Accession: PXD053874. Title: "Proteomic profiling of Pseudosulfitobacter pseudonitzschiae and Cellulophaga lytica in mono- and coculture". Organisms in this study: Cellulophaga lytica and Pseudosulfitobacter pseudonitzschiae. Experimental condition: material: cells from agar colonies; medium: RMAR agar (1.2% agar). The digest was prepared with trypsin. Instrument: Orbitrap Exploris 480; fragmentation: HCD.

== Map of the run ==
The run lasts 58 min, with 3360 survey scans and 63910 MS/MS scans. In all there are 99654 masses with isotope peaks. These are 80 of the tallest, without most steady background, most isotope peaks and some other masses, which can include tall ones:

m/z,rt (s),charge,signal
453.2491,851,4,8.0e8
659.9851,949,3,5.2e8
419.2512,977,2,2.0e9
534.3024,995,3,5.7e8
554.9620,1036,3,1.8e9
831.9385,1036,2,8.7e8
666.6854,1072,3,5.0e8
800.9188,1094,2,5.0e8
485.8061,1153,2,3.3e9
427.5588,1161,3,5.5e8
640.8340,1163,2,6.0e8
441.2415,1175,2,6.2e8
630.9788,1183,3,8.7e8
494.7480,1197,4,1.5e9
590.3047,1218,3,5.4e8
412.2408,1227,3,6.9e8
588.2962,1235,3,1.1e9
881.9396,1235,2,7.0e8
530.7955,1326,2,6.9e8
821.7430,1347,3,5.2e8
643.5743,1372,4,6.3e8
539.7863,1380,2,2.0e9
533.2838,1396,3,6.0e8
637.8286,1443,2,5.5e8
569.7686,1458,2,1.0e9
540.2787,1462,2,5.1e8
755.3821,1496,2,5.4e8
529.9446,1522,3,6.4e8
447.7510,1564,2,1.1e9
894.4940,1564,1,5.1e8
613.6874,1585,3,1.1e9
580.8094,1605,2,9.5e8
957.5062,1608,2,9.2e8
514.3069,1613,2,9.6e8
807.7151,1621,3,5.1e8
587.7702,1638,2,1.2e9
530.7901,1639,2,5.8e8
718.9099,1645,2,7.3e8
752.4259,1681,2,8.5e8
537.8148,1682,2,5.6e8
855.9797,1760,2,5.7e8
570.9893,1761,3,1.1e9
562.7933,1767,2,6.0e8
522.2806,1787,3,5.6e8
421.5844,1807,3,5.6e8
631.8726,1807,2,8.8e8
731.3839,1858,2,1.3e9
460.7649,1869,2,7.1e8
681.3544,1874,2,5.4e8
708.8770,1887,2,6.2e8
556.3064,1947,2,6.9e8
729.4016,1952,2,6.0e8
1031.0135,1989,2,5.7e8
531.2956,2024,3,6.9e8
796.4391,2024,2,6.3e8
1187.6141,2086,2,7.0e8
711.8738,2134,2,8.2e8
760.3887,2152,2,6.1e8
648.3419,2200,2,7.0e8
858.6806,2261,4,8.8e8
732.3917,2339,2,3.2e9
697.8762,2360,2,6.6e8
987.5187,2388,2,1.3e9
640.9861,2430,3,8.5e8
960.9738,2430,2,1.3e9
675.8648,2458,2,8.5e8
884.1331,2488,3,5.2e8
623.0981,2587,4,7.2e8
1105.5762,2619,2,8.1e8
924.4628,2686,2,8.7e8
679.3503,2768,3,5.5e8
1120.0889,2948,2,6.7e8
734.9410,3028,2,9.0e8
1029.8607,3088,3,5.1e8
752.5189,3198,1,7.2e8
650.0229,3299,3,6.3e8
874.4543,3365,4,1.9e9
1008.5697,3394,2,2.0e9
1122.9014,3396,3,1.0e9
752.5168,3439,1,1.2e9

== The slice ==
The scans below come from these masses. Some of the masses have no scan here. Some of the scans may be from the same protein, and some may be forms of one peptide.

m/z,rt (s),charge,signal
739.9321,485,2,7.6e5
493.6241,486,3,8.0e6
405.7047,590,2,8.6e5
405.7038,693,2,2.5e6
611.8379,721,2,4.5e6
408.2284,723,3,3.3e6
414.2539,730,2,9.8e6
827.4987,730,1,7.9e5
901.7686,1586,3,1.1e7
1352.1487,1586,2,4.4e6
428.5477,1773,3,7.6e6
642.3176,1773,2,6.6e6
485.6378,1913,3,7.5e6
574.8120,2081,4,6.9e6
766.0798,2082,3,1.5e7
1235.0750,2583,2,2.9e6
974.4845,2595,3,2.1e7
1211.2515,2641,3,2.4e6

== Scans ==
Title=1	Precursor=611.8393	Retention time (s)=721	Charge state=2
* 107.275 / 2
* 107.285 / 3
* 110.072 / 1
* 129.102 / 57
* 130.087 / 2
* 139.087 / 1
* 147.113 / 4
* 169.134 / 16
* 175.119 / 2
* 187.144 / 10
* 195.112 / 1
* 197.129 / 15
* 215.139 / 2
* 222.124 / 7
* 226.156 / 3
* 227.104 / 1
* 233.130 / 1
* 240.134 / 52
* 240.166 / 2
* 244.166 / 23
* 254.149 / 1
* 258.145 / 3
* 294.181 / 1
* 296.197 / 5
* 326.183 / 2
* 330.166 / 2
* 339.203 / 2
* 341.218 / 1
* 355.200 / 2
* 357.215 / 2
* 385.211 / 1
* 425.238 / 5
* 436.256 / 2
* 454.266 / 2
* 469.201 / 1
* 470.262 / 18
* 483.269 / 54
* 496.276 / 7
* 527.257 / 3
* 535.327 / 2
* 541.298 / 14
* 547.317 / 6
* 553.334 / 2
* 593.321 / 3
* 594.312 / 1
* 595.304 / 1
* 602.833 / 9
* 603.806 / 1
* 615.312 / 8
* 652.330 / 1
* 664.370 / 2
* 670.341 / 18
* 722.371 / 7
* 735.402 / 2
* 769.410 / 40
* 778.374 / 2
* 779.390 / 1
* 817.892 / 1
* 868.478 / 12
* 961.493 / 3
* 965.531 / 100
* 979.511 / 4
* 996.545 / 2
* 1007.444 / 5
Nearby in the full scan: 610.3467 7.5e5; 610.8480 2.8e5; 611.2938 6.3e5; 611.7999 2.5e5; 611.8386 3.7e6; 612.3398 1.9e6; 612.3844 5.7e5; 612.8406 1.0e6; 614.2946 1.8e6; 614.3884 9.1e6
Match: EKPVVEAPEPK - 0.99
From: Ribonucleoside-diphosphate reductase (Celly_1670, F0RAT8)
Assigned peaks: {"147.11": "y1", "244.17": "y2", "470.26": "y4", "541.30": "y5", "670.34": "y6", "769.41": "y7", "385.21": "y7 2+", "868.48": "y8", "965.53": "y9", "483.27": "y9 2+", "547.32": "y10 2+", "258.15": "b2", "355.20": "b3", "454.27": "b4", "553.33": "b5", "979.51": "b9", "129.10": "y1-H2O", "130.09": "y1-NH3", "226.16": "y2-H2O", "652.33": "y6-H2O", "240.13": "b2-H2O", "436.26": "b4-H2O", "535.33": "b5-H2O", "664.37": "b6-H2O", "735.40": "b7-H2O", "961.49": "b9-H2O", "602.83": "precursor-H2O 2+", "169.13": "internal PV-CO", "197.13": "internal PV", "227.10": "internal PE", "296.20": "internal PVV", "425.24": "internal PVVE", "496.28": "internal PVVEA"}

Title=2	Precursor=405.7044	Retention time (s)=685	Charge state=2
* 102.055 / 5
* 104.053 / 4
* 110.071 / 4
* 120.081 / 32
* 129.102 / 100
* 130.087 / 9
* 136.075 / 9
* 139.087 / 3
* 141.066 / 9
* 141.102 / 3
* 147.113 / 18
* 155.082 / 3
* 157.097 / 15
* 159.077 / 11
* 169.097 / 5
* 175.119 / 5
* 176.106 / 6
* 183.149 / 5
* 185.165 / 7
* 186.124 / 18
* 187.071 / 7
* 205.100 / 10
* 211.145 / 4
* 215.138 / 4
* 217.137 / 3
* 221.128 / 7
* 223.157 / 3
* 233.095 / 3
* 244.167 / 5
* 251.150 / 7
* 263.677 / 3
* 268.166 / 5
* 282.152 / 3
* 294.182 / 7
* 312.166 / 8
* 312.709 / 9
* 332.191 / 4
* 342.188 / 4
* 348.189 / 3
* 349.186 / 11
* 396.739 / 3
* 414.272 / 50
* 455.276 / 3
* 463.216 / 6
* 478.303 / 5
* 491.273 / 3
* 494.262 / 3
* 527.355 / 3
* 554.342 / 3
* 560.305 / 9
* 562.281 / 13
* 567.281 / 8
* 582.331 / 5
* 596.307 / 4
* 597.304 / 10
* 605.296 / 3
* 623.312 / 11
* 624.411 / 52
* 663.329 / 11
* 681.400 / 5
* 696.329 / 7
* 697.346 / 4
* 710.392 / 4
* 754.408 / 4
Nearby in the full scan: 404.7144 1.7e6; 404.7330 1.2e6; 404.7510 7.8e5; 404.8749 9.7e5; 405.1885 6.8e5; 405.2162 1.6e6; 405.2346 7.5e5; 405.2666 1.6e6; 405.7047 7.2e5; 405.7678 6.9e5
Match: FTVDNSK - 0.99
From: Ribonucleoside-diphosphate reductase (Celly_1670, F0RAT8)
Assigned peaks: {"147.11": "y1", "562.28": "y5", "663.33": "y6", "348.19": "b3", "463.22": "b4", "129.10": "y1-H2O", "130.09": "y1-NH3", "221.13": "a2", "120.08": "F immonium"}

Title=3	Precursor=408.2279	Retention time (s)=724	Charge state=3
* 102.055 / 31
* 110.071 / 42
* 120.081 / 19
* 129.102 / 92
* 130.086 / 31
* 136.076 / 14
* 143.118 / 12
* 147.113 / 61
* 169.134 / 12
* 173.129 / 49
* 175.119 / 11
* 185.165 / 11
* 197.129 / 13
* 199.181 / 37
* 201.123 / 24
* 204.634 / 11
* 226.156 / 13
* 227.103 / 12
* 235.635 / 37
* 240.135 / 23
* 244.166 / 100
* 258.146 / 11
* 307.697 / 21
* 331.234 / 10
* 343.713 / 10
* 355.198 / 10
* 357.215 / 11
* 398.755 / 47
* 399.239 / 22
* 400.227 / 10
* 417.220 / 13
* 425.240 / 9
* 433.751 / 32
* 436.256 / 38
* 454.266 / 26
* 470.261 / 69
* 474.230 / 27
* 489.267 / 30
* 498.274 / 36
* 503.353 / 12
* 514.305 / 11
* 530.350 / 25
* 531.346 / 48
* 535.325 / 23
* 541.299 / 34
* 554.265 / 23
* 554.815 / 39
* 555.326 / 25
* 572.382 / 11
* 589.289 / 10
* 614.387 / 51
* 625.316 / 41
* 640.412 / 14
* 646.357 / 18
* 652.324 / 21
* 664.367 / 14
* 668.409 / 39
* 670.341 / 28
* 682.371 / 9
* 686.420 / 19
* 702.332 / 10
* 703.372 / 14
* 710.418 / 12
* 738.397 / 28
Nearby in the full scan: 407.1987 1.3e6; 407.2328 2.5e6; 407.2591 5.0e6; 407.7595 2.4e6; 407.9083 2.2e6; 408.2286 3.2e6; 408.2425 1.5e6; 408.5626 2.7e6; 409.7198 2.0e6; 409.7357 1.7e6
The same neutral mass as scan 1, in a different charge state and at about the same time. Recurring here: that scan's b2, b3, b4, y1, y2, y4, y5 and y6.
Match: EKPVVEAPEPK - 0.99
From: Ribonucleoside-diphosphate reductase (Celly_1670, F0RAT8)
Assigned peaks: {"147.11": "y1", "244.17": "y2", "470.26": "y4", "235.64": "y4 2+", "541.30": "y5", "670.34": "y6", "258.15": "b2", "355.20": "b3", "454.27": "b4", "682.37": "b6", "129.10": "y1-H2O", "130.09": "y1-NH3", "226.16": "y2-H2O", "652.32": "y6-H2O", "240.14": "b2-H2O", "436.26": "b4-H2O", "535.33": "b5-H2O", "664.37": "b6-H2O", "417.22": "b8-NH3 2+", "102.06": "a1", "425.24": "internal PVVE"}

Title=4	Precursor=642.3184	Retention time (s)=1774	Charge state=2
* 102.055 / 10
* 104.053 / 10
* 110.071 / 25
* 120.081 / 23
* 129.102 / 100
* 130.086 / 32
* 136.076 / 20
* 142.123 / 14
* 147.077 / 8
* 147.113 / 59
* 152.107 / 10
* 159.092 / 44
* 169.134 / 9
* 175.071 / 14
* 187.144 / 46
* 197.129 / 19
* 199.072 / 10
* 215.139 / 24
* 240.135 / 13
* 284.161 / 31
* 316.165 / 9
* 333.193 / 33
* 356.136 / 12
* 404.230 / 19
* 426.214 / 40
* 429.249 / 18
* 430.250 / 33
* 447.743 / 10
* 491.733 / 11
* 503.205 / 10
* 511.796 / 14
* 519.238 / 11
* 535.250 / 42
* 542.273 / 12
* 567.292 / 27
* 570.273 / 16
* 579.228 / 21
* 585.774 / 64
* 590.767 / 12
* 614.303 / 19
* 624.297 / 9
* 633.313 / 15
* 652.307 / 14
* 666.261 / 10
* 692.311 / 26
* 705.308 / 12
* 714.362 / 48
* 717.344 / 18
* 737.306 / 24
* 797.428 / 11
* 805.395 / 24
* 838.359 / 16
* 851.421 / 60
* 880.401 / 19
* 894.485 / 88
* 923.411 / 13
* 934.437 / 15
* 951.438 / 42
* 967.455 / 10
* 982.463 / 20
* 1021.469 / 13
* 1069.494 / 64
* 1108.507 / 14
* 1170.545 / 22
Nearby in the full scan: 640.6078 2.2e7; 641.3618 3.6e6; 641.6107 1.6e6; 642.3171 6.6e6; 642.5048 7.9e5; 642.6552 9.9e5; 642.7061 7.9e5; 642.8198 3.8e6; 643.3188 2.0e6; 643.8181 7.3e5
Match: LTSMHFYAWK - 0.99
From: Ribonucleoside-diphosphate reductase (Celly_1670, F0RAT8)
Assigned peaks: {"147.11": "y1", "333.19": "y2", "404.23": "y3", "567.29": "y4", "714.36": "y5", "851.42": "y6", "426.21": "y6 2+", "982.46": "y7", "491.73": "y7 2+", "1069.49": "y8", "535.25": "y8 2+", "1170.55": "y9", "585.77": "y9 2+", "215.14": "b2", "570.27": "b5", "717.34": "b6", "880.40": "b7", "951.44": "b8", "129.10": "y1-H2O", "130.09": "y1-NH3", "316.17": "y2-NH3", "197.13": "b2-H2O", "284.16": "b3-H2O", "187.14": "a2", "542.27": "a5", "633.31": "precursor-H2O 2+", "356.14": "internal SMH", "503.21": "internal SMHF", "519.24": "internal HFYA", "104.05": "M immonium", "110.07": "H immonium", "120.08": "F immonium", "136.08": "Y immonium", "159.09": "W immonium"}

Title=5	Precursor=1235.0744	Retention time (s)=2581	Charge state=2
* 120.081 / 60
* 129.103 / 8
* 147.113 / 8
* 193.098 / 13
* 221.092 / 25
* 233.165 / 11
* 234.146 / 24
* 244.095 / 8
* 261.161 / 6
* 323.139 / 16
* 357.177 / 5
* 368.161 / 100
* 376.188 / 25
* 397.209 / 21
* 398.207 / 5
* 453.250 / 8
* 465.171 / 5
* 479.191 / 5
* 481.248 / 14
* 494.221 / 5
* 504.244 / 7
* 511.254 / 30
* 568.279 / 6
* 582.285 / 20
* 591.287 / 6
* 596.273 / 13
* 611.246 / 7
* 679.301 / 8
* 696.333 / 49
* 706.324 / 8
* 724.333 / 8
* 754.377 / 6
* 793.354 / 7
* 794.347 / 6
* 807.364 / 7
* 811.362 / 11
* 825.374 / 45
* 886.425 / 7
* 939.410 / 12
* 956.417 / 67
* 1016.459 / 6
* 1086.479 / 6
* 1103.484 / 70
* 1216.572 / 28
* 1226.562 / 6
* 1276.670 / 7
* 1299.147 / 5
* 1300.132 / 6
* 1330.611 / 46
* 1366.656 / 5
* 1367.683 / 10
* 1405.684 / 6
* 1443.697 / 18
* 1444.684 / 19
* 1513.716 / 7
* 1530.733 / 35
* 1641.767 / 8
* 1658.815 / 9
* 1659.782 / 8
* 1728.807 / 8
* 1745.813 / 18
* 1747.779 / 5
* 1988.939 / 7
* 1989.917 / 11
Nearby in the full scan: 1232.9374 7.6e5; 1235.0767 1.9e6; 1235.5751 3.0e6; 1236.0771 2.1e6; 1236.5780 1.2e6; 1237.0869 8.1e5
Match: GYFIDQSQSLNLFMENANYSK - 0.99
From: Ribonucleoside-diphosphate reductase (Celly_1670, F0RAT8)
Assigned peaks: {"147.11": "y1", "234.15": "y2", "397.21": "y3", "511.25": "y4", "582.29": "y5", "696.33": "y6", "825.37": "y7", "956.42": "y8", "1103.48": "y9", "1216.57": "y10", "1330.61": "y11", "1443.70": "y12", "1530.73": "y13", "1745.81": "y15", "221.09": "b2", "368.16": "b3", "481.25": "b4", "596.27": "b5", "724.33": "b6", "811.36": "b7", "1366.66": "b12", "129.10": "y1-H2O", "494.22": "y4-NH3", "679.30": "y6-NH3", "807.36": "y7-H2O", "1641.77": "y14-NH3", "1728.81": "y15-NH3", "706.32": "b6-H2O", "793.35": "b7-H2O", "794.35": "b7-NH3", "193.10": "a2", "453.25": "a4", "568.28": "a5", "1226.56": "precursor-NH3 2+", "233.17": "internal FI-CO", "244.10": "internal DQ", "261.16": "internal FI", "357.18": "internal IDQ", "376.19": "internal FID", "504.24": "internal FIDQ", "120.08": "F immonium"}

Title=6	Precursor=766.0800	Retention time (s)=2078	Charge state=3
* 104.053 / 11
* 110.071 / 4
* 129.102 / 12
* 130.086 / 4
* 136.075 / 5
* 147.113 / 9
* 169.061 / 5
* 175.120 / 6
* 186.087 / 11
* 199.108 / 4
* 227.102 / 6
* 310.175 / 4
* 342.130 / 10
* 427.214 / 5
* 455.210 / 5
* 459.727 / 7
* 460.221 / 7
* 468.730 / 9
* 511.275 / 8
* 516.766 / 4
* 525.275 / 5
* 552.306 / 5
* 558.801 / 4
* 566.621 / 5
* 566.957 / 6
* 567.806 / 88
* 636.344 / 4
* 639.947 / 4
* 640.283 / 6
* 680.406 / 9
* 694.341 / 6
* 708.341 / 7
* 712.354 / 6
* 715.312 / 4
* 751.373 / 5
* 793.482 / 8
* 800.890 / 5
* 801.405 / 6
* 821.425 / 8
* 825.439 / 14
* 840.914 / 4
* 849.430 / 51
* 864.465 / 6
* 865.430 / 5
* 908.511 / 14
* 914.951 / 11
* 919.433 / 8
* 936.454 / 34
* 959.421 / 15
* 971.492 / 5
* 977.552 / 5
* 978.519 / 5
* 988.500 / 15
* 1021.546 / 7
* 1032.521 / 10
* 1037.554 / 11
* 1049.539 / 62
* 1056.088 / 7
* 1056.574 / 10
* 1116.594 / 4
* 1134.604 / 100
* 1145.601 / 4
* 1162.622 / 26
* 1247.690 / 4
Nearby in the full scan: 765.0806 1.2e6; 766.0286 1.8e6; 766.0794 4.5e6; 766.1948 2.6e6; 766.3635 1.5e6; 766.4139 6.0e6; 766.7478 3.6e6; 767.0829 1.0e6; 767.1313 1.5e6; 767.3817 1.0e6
Match: ANGSIQHIDIIPEDIKELYK - 0.99
From: Ribonucleoside-diphosphate reductase (Celly_1670, F0RAT8)
Assigned peaks: {"147.11": "y1", "310.18": "y2", "552.31": "y4", "793.48": "y6", "908.51": "y7", "1037.55": "y8", "1134.60": "y9", "567.81": "y9 2+", "1247.69": "y10", "186.09": "b2", "708.34": "b7", "821.43": "b8", "936.45": "b9", "468.73": "b9 2+", "1049.54": "b10", "525.28": "b10 2+", "1162.62": "b11", "129.10": "y1-H2O", "130.09": "y1-NH3", "1116.59": "y9-H2O", "558.80": "y9-H2O 2+", "169.06": "b2-NH3", "919.43": "b9-NH3", "459.73": "b9-H2O 2+", "460.22": "b9-NH3 2+", "1032.52": "b10-NH3", "516.77": "b10-NH3 2+", "1145.60": "b11-NH3", "1021.55": "a10", "199.11": "internal PE-CO", "227.10": "internal PE", "342.13": "internal PED", "712.35": "internal PEDIKE", "110.07": "H immonium", "136.08": "Y immonium"}

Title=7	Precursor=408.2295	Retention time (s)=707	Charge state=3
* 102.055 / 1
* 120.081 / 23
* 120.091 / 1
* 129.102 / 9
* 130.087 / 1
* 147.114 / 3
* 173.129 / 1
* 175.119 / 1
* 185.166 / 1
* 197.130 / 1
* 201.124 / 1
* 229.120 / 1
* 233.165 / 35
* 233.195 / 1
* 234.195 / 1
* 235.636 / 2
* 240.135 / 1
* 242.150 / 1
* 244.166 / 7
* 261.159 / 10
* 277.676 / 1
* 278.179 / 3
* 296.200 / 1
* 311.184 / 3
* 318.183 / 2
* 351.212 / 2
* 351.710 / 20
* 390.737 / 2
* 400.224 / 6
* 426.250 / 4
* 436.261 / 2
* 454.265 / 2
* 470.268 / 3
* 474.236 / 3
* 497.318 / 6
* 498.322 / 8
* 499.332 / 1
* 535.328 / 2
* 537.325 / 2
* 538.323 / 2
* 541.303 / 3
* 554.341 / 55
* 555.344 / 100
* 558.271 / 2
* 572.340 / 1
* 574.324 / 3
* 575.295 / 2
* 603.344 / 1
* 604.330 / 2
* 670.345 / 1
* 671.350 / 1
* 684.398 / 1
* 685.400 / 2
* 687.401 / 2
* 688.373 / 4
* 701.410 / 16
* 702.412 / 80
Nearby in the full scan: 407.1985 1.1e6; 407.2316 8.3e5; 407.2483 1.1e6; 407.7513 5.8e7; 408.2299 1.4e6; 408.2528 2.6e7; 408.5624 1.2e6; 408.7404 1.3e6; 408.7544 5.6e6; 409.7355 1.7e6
Same neutral mass as scan 1, in a different charge state and at about the same time. Recurring here: scan 1's b4, y1, y2, y4, y5 and y6.
Match: EKPVVEAPEPK - 0.90
From: Ribonucleoside-diphosphate reductase (Celly_1670, F0RAT8)
Assigned peaks: {"147.11": "y1", "244.17": "y2", "470.27": "y4", "235.64": "y4 2+", "541.30": "y5", "670.35": "y6", "454.27": "b4", "129.10": "y1-H2O", "130.09": "y1-NH3", "538.32": "y10-H2O 2+", "240.14": "b2-H2O", "436.26": "b4-H2O", "535.33": "b5-H2O", "102.06": "a1"}

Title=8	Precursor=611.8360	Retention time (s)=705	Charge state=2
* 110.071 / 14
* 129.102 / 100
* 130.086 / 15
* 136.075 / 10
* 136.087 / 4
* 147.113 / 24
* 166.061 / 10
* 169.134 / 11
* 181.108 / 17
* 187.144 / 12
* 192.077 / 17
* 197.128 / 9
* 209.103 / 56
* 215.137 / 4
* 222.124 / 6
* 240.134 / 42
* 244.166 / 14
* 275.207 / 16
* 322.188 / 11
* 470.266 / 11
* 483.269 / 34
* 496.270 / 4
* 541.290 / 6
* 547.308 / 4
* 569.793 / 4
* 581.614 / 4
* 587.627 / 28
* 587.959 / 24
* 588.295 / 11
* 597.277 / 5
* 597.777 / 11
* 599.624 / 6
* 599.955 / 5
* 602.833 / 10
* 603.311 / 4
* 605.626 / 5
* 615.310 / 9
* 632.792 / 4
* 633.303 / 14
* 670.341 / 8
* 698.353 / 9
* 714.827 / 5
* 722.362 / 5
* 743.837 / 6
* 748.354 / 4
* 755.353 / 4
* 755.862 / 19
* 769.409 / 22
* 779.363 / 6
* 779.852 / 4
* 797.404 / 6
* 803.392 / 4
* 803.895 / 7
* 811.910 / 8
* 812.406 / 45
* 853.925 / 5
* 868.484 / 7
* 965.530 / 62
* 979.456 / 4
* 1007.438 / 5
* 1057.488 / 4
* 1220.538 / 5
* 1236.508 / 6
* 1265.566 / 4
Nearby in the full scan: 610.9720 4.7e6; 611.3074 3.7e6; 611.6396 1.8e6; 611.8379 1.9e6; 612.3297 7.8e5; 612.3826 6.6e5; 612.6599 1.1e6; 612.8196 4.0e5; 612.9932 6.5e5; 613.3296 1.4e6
Same neutral mass as scan 3, at another charge and at about the same time. The peaks in common include scan 3's y1, y2, y4 and y6.
Match: EKPVVEAPEPK - 0.90
From: Ribonucleoside-diphosphate reductase (Celly_1670, F0RAT8)
Assigned peaks: {"147.11": "y1", "244.17": "y2", "470.27": "y4", "670.34": "y6", "769.41": "y7", "868.48": "y8", "965.53": "y9", "483.27": "y9 2+", "129.10": "y1-H2O", "130.09": "y1-NH3", "240.13": "b2-H2O", "602.83": "precursor-H2O 2+"}

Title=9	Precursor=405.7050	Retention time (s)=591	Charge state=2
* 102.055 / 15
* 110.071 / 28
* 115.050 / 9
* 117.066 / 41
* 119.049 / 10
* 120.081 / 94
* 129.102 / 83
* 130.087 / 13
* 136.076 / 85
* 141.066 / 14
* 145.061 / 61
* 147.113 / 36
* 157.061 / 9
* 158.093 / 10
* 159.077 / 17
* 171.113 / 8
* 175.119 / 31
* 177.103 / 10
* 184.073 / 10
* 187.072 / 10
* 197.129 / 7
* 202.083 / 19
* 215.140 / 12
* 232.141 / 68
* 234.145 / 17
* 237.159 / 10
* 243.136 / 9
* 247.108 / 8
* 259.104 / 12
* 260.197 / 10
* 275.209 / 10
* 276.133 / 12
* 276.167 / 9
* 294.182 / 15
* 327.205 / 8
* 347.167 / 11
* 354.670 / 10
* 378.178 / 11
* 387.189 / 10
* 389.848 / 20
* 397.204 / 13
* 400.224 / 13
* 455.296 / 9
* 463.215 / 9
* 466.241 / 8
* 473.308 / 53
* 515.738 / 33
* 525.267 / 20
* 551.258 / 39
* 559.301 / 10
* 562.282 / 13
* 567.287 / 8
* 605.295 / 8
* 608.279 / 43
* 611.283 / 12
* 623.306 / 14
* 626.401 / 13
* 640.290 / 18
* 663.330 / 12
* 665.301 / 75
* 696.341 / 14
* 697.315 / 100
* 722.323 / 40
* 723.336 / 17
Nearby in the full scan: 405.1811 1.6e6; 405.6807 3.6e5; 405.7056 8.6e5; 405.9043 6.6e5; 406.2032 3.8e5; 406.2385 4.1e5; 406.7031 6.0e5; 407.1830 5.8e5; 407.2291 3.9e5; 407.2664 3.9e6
Same precursor as scan 2, but 2 min earlier. Shared peaks include scan 2's b4, y1, y5 and y6.
Match: FTVDNSK - 0.90
From: Ribonucleoside-diphosphate reductase (Celly_1670, F0RAT8)
Assigned peaks: {"147.11": "y1", "234.15": "y2", "562.28": "y5", "663.33": "y6", "463.22": "b4", "129.10": "y1-H2O", "130.09": "y1-NH3", "120.08": "F immonium"}
Likely interfering peptide: SGGGFGDGR/2 at m/z 405.18, with b2 145.06, y1 175.12, b3 202.08, y2 232.14, b4 259.10, y3 347.17, y5 551.26, y6 608.28, y7 665.30, y8 722.32

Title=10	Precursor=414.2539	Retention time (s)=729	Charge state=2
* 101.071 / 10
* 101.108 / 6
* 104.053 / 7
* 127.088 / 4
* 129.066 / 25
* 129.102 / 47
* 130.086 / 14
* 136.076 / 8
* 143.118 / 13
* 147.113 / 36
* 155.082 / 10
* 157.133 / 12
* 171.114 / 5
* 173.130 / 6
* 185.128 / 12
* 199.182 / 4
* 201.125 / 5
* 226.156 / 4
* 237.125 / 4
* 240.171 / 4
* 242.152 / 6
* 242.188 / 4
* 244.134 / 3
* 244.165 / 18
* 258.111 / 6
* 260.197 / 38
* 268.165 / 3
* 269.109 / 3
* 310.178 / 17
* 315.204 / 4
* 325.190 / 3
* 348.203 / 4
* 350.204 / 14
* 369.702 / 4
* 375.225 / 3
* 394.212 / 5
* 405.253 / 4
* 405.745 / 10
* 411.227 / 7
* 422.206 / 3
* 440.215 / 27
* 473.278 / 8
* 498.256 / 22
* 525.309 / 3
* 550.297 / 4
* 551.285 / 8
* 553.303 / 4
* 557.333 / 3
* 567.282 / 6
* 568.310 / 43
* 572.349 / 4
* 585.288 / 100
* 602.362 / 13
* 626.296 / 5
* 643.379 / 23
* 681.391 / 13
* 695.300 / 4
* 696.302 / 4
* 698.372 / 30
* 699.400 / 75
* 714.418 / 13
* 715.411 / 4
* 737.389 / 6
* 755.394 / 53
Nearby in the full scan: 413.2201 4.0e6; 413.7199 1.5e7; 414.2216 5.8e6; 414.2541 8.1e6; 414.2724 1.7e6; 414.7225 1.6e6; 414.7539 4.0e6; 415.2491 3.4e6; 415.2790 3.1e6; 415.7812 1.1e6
Match: LAAVSAAPK - 0.99
From: Ribonucleoside-diphosphate reductase (Celly_1670, F0RAT8)
Assigned peaks: {"147.11": "y1", "244.17": "y2", "315.20": "y3", "473.28": "y5", "572.35": "y6", "643.38": "y7", "714.42": "y8", "185.13": "b2", "681.39": "b8", "129.10": "y1-H2O", "130.09": "y1-NH3", "226.16": "y2-H2O", "157.13": "a2", "405.25": "precursor-H2O 2+", "405.75": "precursor-NH3 2+", "101.11": "K immonium"}
Likely interfering peptide: AGLSSTYK/2 at m/z 413.72, with b2 129.07, b3 242.15, y2 310.18, y3 411.23, y4 498.26, y5 585.29, y6 698.37, y7 755.39

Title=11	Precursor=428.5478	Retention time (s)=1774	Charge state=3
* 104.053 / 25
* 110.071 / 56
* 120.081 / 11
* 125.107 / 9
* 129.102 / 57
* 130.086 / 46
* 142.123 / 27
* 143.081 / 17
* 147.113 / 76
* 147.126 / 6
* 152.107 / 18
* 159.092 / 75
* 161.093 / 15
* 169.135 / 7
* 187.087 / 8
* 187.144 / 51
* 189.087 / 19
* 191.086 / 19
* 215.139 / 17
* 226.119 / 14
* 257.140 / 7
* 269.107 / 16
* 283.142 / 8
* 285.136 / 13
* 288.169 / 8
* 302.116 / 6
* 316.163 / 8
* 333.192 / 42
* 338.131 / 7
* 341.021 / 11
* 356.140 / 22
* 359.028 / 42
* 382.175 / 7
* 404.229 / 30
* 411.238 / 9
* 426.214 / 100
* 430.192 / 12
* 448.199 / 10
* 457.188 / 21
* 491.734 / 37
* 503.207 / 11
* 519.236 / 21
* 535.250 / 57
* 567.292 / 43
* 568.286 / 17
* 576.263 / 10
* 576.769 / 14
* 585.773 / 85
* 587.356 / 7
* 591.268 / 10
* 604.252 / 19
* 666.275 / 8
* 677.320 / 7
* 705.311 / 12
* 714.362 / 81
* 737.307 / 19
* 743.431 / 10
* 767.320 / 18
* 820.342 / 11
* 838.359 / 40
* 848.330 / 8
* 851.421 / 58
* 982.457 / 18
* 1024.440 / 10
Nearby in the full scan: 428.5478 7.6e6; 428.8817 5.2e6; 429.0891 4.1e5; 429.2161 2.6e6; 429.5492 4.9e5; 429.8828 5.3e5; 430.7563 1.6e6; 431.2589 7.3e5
Same neutral mass as scan 4, in a different charge state and at about the same time. Shared peaks include scan 4's y4, y5, y6, y6 2+, y7, y7 2+, y8 2+ and y9 2+.
Match: LTSMHFYAWK - 0.99
From: Ribonucleoside-diphosphate reductase (Celly_1670, F0RAT8)
Assigned peaks: {"147.11": "y1", "333.19": "y2", "404.23": "y3", "567.29": "y4", "714.36": "y5", "851.42": "y6", "426.21": "y6 2+", "982.46": "y7", "491.73": "y7 2+", "535.25": "y8 2+", "585.77": "y9 2+", "215.14": "b2", "129.10": "y1-H2O", "130.09": "y1-NH3", "316.16": "y2-NH3", "576.77": "y9-H2O 2+", "187.14": "a2", "161.09": "internal TS-CO", "189.09": "internal TS", "257.14": "internal HF-CO", "269.11": "internal MH", "285.14": "internal HF", "338.13": "internal SMH-H2O", "356.14": "internal SMH", "382.18": "internal FYA", "448.20": "internal HFY", "457.19": "internal TSMH", "503.21": "internal SMHF", "519.24": "internal HFYA", "104.05": "M immonium", "110.07": "H immonium", "120.08": "F immonium", "159.09": "W immonium"}

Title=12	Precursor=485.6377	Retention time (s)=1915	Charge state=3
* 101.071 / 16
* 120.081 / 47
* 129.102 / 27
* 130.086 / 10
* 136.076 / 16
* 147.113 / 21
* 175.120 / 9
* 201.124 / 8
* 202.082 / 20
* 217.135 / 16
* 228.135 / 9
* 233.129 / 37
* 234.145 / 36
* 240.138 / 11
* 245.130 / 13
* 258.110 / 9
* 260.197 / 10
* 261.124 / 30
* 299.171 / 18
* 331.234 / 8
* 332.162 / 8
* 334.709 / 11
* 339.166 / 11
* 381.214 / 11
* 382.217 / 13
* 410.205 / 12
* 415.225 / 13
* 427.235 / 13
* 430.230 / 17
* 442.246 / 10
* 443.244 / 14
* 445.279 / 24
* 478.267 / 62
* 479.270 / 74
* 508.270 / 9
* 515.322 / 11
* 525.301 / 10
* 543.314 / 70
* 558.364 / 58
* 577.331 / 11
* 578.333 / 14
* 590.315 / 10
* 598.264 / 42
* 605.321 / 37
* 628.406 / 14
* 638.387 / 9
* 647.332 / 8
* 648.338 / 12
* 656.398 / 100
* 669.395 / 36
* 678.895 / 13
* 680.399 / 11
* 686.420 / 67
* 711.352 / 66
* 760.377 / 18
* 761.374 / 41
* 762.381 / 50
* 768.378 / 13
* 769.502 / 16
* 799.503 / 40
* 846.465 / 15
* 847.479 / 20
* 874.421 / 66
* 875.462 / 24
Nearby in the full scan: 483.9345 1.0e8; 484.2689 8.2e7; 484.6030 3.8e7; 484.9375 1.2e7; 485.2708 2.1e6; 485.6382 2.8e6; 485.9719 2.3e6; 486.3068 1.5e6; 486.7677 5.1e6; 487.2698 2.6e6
Match: KTAELLLQINAIK - 0.99
From: Orotate phosphoribosyltransferase (pyrE, F0RAL1)
Assigned peaks: {"147.11": "y1", "260.20": "y2", "331.23": "y3", "445.28": "y4", "558.36": "y5", "686.42": "y6", "799.50": "y7", "430.23": "b4", "543.31": "b5", "656.40": "b6", "129.10": "y1-H2O", "130.09": "y1-NH3", "669.40": "y6-NH3", "525.30": "b5-H2O", "638.39": "b6-H2O", "515.32": "a5", "628.41": "a6", "299.17": "internal INA", "101.07": "Q immonium"}

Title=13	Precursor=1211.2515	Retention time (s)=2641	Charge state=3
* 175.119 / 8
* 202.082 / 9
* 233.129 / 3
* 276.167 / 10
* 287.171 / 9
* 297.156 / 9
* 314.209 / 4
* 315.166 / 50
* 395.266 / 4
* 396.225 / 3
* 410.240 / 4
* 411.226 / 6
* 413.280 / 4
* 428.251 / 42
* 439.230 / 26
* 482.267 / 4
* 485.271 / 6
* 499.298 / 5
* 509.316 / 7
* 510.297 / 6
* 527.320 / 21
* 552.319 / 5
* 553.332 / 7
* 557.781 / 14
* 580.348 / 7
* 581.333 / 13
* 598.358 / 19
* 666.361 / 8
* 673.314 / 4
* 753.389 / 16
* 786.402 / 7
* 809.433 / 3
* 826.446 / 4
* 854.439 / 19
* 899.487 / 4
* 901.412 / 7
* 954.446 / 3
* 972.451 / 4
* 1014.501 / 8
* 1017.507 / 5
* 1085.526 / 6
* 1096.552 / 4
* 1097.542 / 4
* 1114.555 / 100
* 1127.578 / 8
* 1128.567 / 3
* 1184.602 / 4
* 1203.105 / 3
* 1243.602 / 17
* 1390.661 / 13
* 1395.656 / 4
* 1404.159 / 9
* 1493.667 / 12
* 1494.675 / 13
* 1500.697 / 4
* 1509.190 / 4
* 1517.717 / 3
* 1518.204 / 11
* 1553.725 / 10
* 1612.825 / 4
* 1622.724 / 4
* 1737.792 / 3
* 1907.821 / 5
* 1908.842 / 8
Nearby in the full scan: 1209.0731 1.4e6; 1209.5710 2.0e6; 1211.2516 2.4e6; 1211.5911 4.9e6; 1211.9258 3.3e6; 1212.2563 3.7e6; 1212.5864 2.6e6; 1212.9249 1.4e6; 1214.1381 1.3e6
Match: NSLLVAPMPTASTSQILGNNECFEPYTSNIYTR - 0.90
From: Ribonucleoside-diphosphate reductase (Celly_1670, F0RAT8)
Assigned peaks: {"175.12": "y1", "276.17": "y2", "439.23": "y3", "552.32": "y4", "666.36": "y5", "753.39": "y6", "854.44": "y7", "1017.51": "y8", "1114.56": "y9", "557.78": "y9 2+", "1243.60": "y10", "1390.66": "y11", "1493.67": "y12", "1622.72": "y13", "1907.82": "y16", "1517.72": "y27 2+", "202.08": "b2", "315.17": "b3", "428.25": "b4", "527.32": "b5", "598.36": "b6", "826.45": "b8", "1096.55": "y9-H2O", "1097.54": "y9-NH3", "1509.19": "y27-NH3 2+", "297.16": "b3-H2O", "410.24": "b4-H2O", "411.23": "b4-NH3", "509.32": "b5-H2O", "510.30": "b5-NH3", "580.35": "b6-H2O", "581.33": "b6-NH3", "809.43": "b8-NH3", "287.17": "a3", "314.21": "internal SLL", "413.28": "internal SLLV", "1494.68": "y12 iso1"}

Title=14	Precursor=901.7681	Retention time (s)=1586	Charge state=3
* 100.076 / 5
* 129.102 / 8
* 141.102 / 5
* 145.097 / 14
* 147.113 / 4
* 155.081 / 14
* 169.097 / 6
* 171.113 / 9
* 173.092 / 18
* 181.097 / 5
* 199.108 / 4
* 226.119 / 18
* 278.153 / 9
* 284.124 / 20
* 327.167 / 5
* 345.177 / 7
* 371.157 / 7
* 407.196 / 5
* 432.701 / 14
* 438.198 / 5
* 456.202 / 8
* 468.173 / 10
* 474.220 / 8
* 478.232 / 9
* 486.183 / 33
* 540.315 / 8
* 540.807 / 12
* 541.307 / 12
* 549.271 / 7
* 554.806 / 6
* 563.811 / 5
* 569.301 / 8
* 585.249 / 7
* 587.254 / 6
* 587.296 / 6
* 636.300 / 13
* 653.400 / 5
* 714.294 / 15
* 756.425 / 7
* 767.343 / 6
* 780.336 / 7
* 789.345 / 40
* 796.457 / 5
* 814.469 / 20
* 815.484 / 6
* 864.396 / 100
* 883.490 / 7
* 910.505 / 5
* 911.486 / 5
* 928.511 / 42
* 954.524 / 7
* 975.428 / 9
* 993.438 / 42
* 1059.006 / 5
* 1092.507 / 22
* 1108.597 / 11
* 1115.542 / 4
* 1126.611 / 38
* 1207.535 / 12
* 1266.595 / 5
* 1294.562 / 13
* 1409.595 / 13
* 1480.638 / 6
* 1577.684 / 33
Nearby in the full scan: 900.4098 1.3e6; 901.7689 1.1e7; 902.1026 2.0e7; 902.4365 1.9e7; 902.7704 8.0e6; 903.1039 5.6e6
Match: ATATELKVNPTPADSDVEPMSAAEMK - 0.99
From: Ribonucleoside-diphosphate reductase (Celly_1670, F0RAT8)
Assigned peaks: {"147.11": "y1", "278.15": "y2", "407.20": "y3", "478.23": "y4", "549.27": "y5", "636.30": "y6", "767.34": "y7", "864.40": "y8", "432.70": "y8 2+", "993.44": "y9", "1092.51": "y10", "1207.54": "y11", "1294.56": "y12", "1409.60": "y13", "1480.64": "y14", "1577.68": "y15", "789.35": "y15 2+", "1059.01": "y20 2+", "1115.54": "y21 2+", "173.09": "b2", "345.18": "b4", "474.22": "b5", "814.47": "b8", "928.51": "b9", "1126.61": "b11", "563.81": "b11 2+", "129.10": "y1-H2O", "975.43": "y9-H2O", "780.34": "y15-H2O 2+", "155.08": "b2-H2O", "226.12": "b3-H2O", "327.17": "b4-H2O", "796.46": "b8-H2O", "910.51": "b9-H2O", "911.49": "b9-NH3", "1108.60": "b11-H2O", "554.81": "b11-H2O 2+", "145.10": "a2", "141.10": "internal PA-CO", "169.10": "internal PA", "171.11": "internal PT-CO", "181.10": "internal PT-H2O", "199.11": "internal PT", "284.12": "internal PAD", "371.16": "internal PADS", "486.18": "internal PADSD", "585.25": "internal PADSDV", "587.25": "internal PMSAAE"}

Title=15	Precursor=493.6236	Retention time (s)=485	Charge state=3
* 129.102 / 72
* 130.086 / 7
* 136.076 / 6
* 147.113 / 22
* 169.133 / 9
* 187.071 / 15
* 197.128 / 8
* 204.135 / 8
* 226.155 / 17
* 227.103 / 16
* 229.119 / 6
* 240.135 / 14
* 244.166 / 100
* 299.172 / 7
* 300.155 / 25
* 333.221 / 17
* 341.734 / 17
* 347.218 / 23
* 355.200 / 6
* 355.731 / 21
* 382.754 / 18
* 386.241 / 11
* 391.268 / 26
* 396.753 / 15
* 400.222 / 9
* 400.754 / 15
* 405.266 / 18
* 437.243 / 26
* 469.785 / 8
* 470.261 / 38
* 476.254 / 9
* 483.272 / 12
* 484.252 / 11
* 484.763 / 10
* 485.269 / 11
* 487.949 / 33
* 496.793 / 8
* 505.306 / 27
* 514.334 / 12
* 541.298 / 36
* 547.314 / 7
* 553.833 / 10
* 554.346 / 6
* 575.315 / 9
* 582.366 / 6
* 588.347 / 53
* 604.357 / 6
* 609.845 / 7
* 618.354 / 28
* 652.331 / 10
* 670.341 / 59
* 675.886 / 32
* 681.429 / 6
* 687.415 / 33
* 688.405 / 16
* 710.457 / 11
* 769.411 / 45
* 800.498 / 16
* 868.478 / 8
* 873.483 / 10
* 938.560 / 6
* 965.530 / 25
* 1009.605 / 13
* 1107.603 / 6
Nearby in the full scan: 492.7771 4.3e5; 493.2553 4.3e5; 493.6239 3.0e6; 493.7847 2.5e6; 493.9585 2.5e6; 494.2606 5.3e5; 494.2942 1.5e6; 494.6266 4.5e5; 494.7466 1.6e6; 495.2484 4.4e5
Relative to scan 7, the neutral mass is about 256.18 Da heavier. Shared peaks include scan 7's y1, y2, y4, y5 and y6. Shifted by that mass: scan 7's b4 to 710.46 (b6 here).
Match: KKEKPVVEAPEPK - 0.99
From: Ribonucleoside-diphosphate reductase (Celly_1670, F0RAT8)
Assigned peaks: {"147.11": "y1", "244.17": "y2", "470.26": "y4", "541.30": "y5", "670.34": "y6", "769.41": "y7", "868.48": "y8", "965.53": "y9", "483.27": "y9 2+", "547.31": "y10 2+", "675.89": "y12 2+", "129.10": "b2 2+", "386.24": "b3", "514.33": "b4", "710.46": "b6", "355.73": "b6 2+", "405.27": "b7 2+", "938.56": "b8", "469.79": "b8 2+", "1009.61": "b9", "505.31": "b9 2+", "553.83": "b10 2+", "618.35": "b11 2+", "130.09": "y1-NH3", "226.16": "y2-H2O", "355.20": "y3-H2O", "652.33": "y6-H2O", "347.22": "b6-NH3 2+", "396.75": "b7-NH3 2+", "496.79": "b9-NH3 2+", "609.85": "b11-NH3 2+", "487.95": "precursor-NH3 3+", "169.13": "internal PV-CO", "197.13": "internal PV", "227.10": "internal PE", "229.12": "internal VE", "300.16": "internal VEA"}

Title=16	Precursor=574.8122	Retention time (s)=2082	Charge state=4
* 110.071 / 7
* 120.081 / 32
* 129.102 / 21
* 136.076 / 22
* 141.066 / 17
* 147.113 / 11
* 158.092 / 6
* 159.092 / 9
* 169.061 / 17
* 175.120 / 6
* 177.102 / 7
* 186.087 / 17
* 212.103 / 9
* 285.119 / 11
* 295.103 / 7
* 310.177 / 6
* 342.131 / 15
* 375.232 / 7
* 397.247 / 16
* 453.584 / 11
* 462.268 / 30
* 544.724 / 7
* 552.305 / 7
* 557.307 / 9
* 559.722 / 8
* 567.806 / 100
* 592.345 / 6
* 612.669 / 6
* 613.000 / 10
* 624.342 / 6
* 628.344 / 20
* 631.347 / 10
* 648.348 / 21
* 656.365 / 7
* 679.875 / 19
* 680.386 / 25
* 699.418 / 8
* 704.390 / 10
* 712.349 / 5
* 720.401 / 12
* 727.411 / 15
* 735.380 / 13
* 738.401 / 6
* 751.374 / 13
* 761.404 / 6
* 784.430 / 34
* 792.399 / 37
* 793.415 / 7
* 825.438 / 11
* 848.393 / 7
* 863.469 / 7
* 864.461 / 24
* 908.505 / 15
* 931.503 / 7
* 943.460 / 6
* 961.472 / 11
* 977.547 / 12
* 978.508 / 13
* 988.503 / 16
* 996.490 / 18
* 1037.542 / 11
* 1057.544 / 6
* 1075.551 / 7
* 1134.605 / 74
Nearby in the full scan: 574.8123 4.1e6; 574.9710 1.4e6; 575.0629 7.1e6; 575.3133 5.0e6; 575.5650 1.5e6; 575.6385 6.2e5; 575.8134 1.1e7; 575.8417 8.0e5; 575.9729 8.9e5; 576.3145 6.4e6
Same neutral mass as scan 6, in a different charge state and at about the same time. Recurring here: scan 6's b2, y1, y2, y4, y7, y8, y9 and y9 2+.
Match: ANGSIQHIDIIPEDIKELYK - 0.99
From: Ribonucleoside-diphosphate reductase (Celly_1670, F0RAT8)
Assigned peaks: {"147.11": "y1", "310.18": "y2", "552.31": "y4", "680.39": "y5", "397.25": "y6 2+", "908.51": "y7", "1037.54": "y8", "1134.61": "y9", "567.81": "y9 2+", "624.34": "y10 2+", "738.40": "y12 2+", "863.47": "y14 2+", "656.37": "y16 3+", "704.39": "y18 3+", "186.09": "b2", "1075.55": "b19 2+", "129.10": "y1-H2O", "169.06": "b2-NH3", "864.46": "b16-NH3 2+", "158.09": "a2", "342.13": "internal PED", "712.35": "internal PEDIKE", "110.07": "H immonium", "136.08": "Y immonium"}
Likely interfering peptide: GDRVSLVGFGSWSVTR/3 at m/z 574.97, with y1 175.12, y3 375.23, y4 462.27, b6 628.34, y5 648.35, b7 727.41, y6 735.38, b8 784.43, y7 792.40, b9 931.50, y9 996.49

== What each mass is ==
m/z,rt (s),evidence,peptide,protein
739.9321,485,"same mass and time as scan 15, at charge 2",KKEKPVVEAPEPK,Ribonucleoside-diphosphate reductase (F0RAT8)
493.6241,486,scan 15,KKEKPVVEAPEPK,Ribonucleoside-diphosphate reductase (F0RAT8)
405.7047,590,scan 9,FTVDNSK,Ribonucleoside-diphosphate reductase (F0RAT8)
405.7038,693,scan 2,FTVDNSK,Ribonucleoside-diphosphate reductase (F0RAT8)
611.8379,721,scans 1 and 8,EKPVVEAPEPK,Ribonucleoside-diphosphate reductase (F0RAT8)
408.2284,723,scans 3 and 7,EKPVVEAPEPK,Ribonucleoside-diphosphate reductase (F0RAT8)
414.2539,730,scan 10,LAAVSAAPK,Ribonucleoside-diphosphate reductase (F0RAT8)
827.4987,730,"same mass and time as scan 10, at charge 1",LAAVSAAPK,Ribonucleoside-diphosphate reductase (F0RAT8)
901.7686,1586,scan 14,ATATELKVNPTPADSDVEPMSAAEMK,Ribonucleoside-diphosphate reductase (F0RAT8)
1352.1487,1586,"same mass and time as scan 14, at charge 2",ATATELKVNPTPADSDVEPMSAAEMK,Ribonucleoside-diphosphate reductase (F0RAT8)
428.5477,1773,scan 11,LTSMHFYAWK,Ribonucleoside-diphosphate reductase (F0RAT8)
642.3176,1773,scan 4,LTSMHFYAWK,Ribonucleoside-diphosphate reductase (F0RAT8)
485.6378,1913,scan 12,KTAELLLQINAIK,pyrE
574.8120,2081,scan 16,ANGSIQHIDIIPEDIKELYK,Ribonucleoside-diphosphate reductase (F0RAT8)
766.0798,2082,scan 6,ANGSIQHIDIIPEDIKELYK,Ribonucleoside-diphosphate reductase (F0RAT8)
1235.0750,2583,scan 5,GYFIDQSQSLNLFMENANYSK,Ribonucleoside-diphosphate reductase (F0RAT8)
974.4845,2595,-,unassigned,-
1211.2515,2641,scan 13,NSLLVAPMPTASTSQILGNNECFEPYTSNIYTR,Ribonucleoside-diphosphate reductase (F0RAT8)

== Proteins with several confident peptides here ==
- Scans 1, 2, 3, 4, 5, 6, 7, 8, 9, 10, 11, 13, 14, 15 and 16: 9 peptides of Ribonucleoside-diphosphate reductase (Celly_1670, F0RAT8). These scans cover residues 596-628, 663-682, 700-730 and 751-805 of its 825 residues.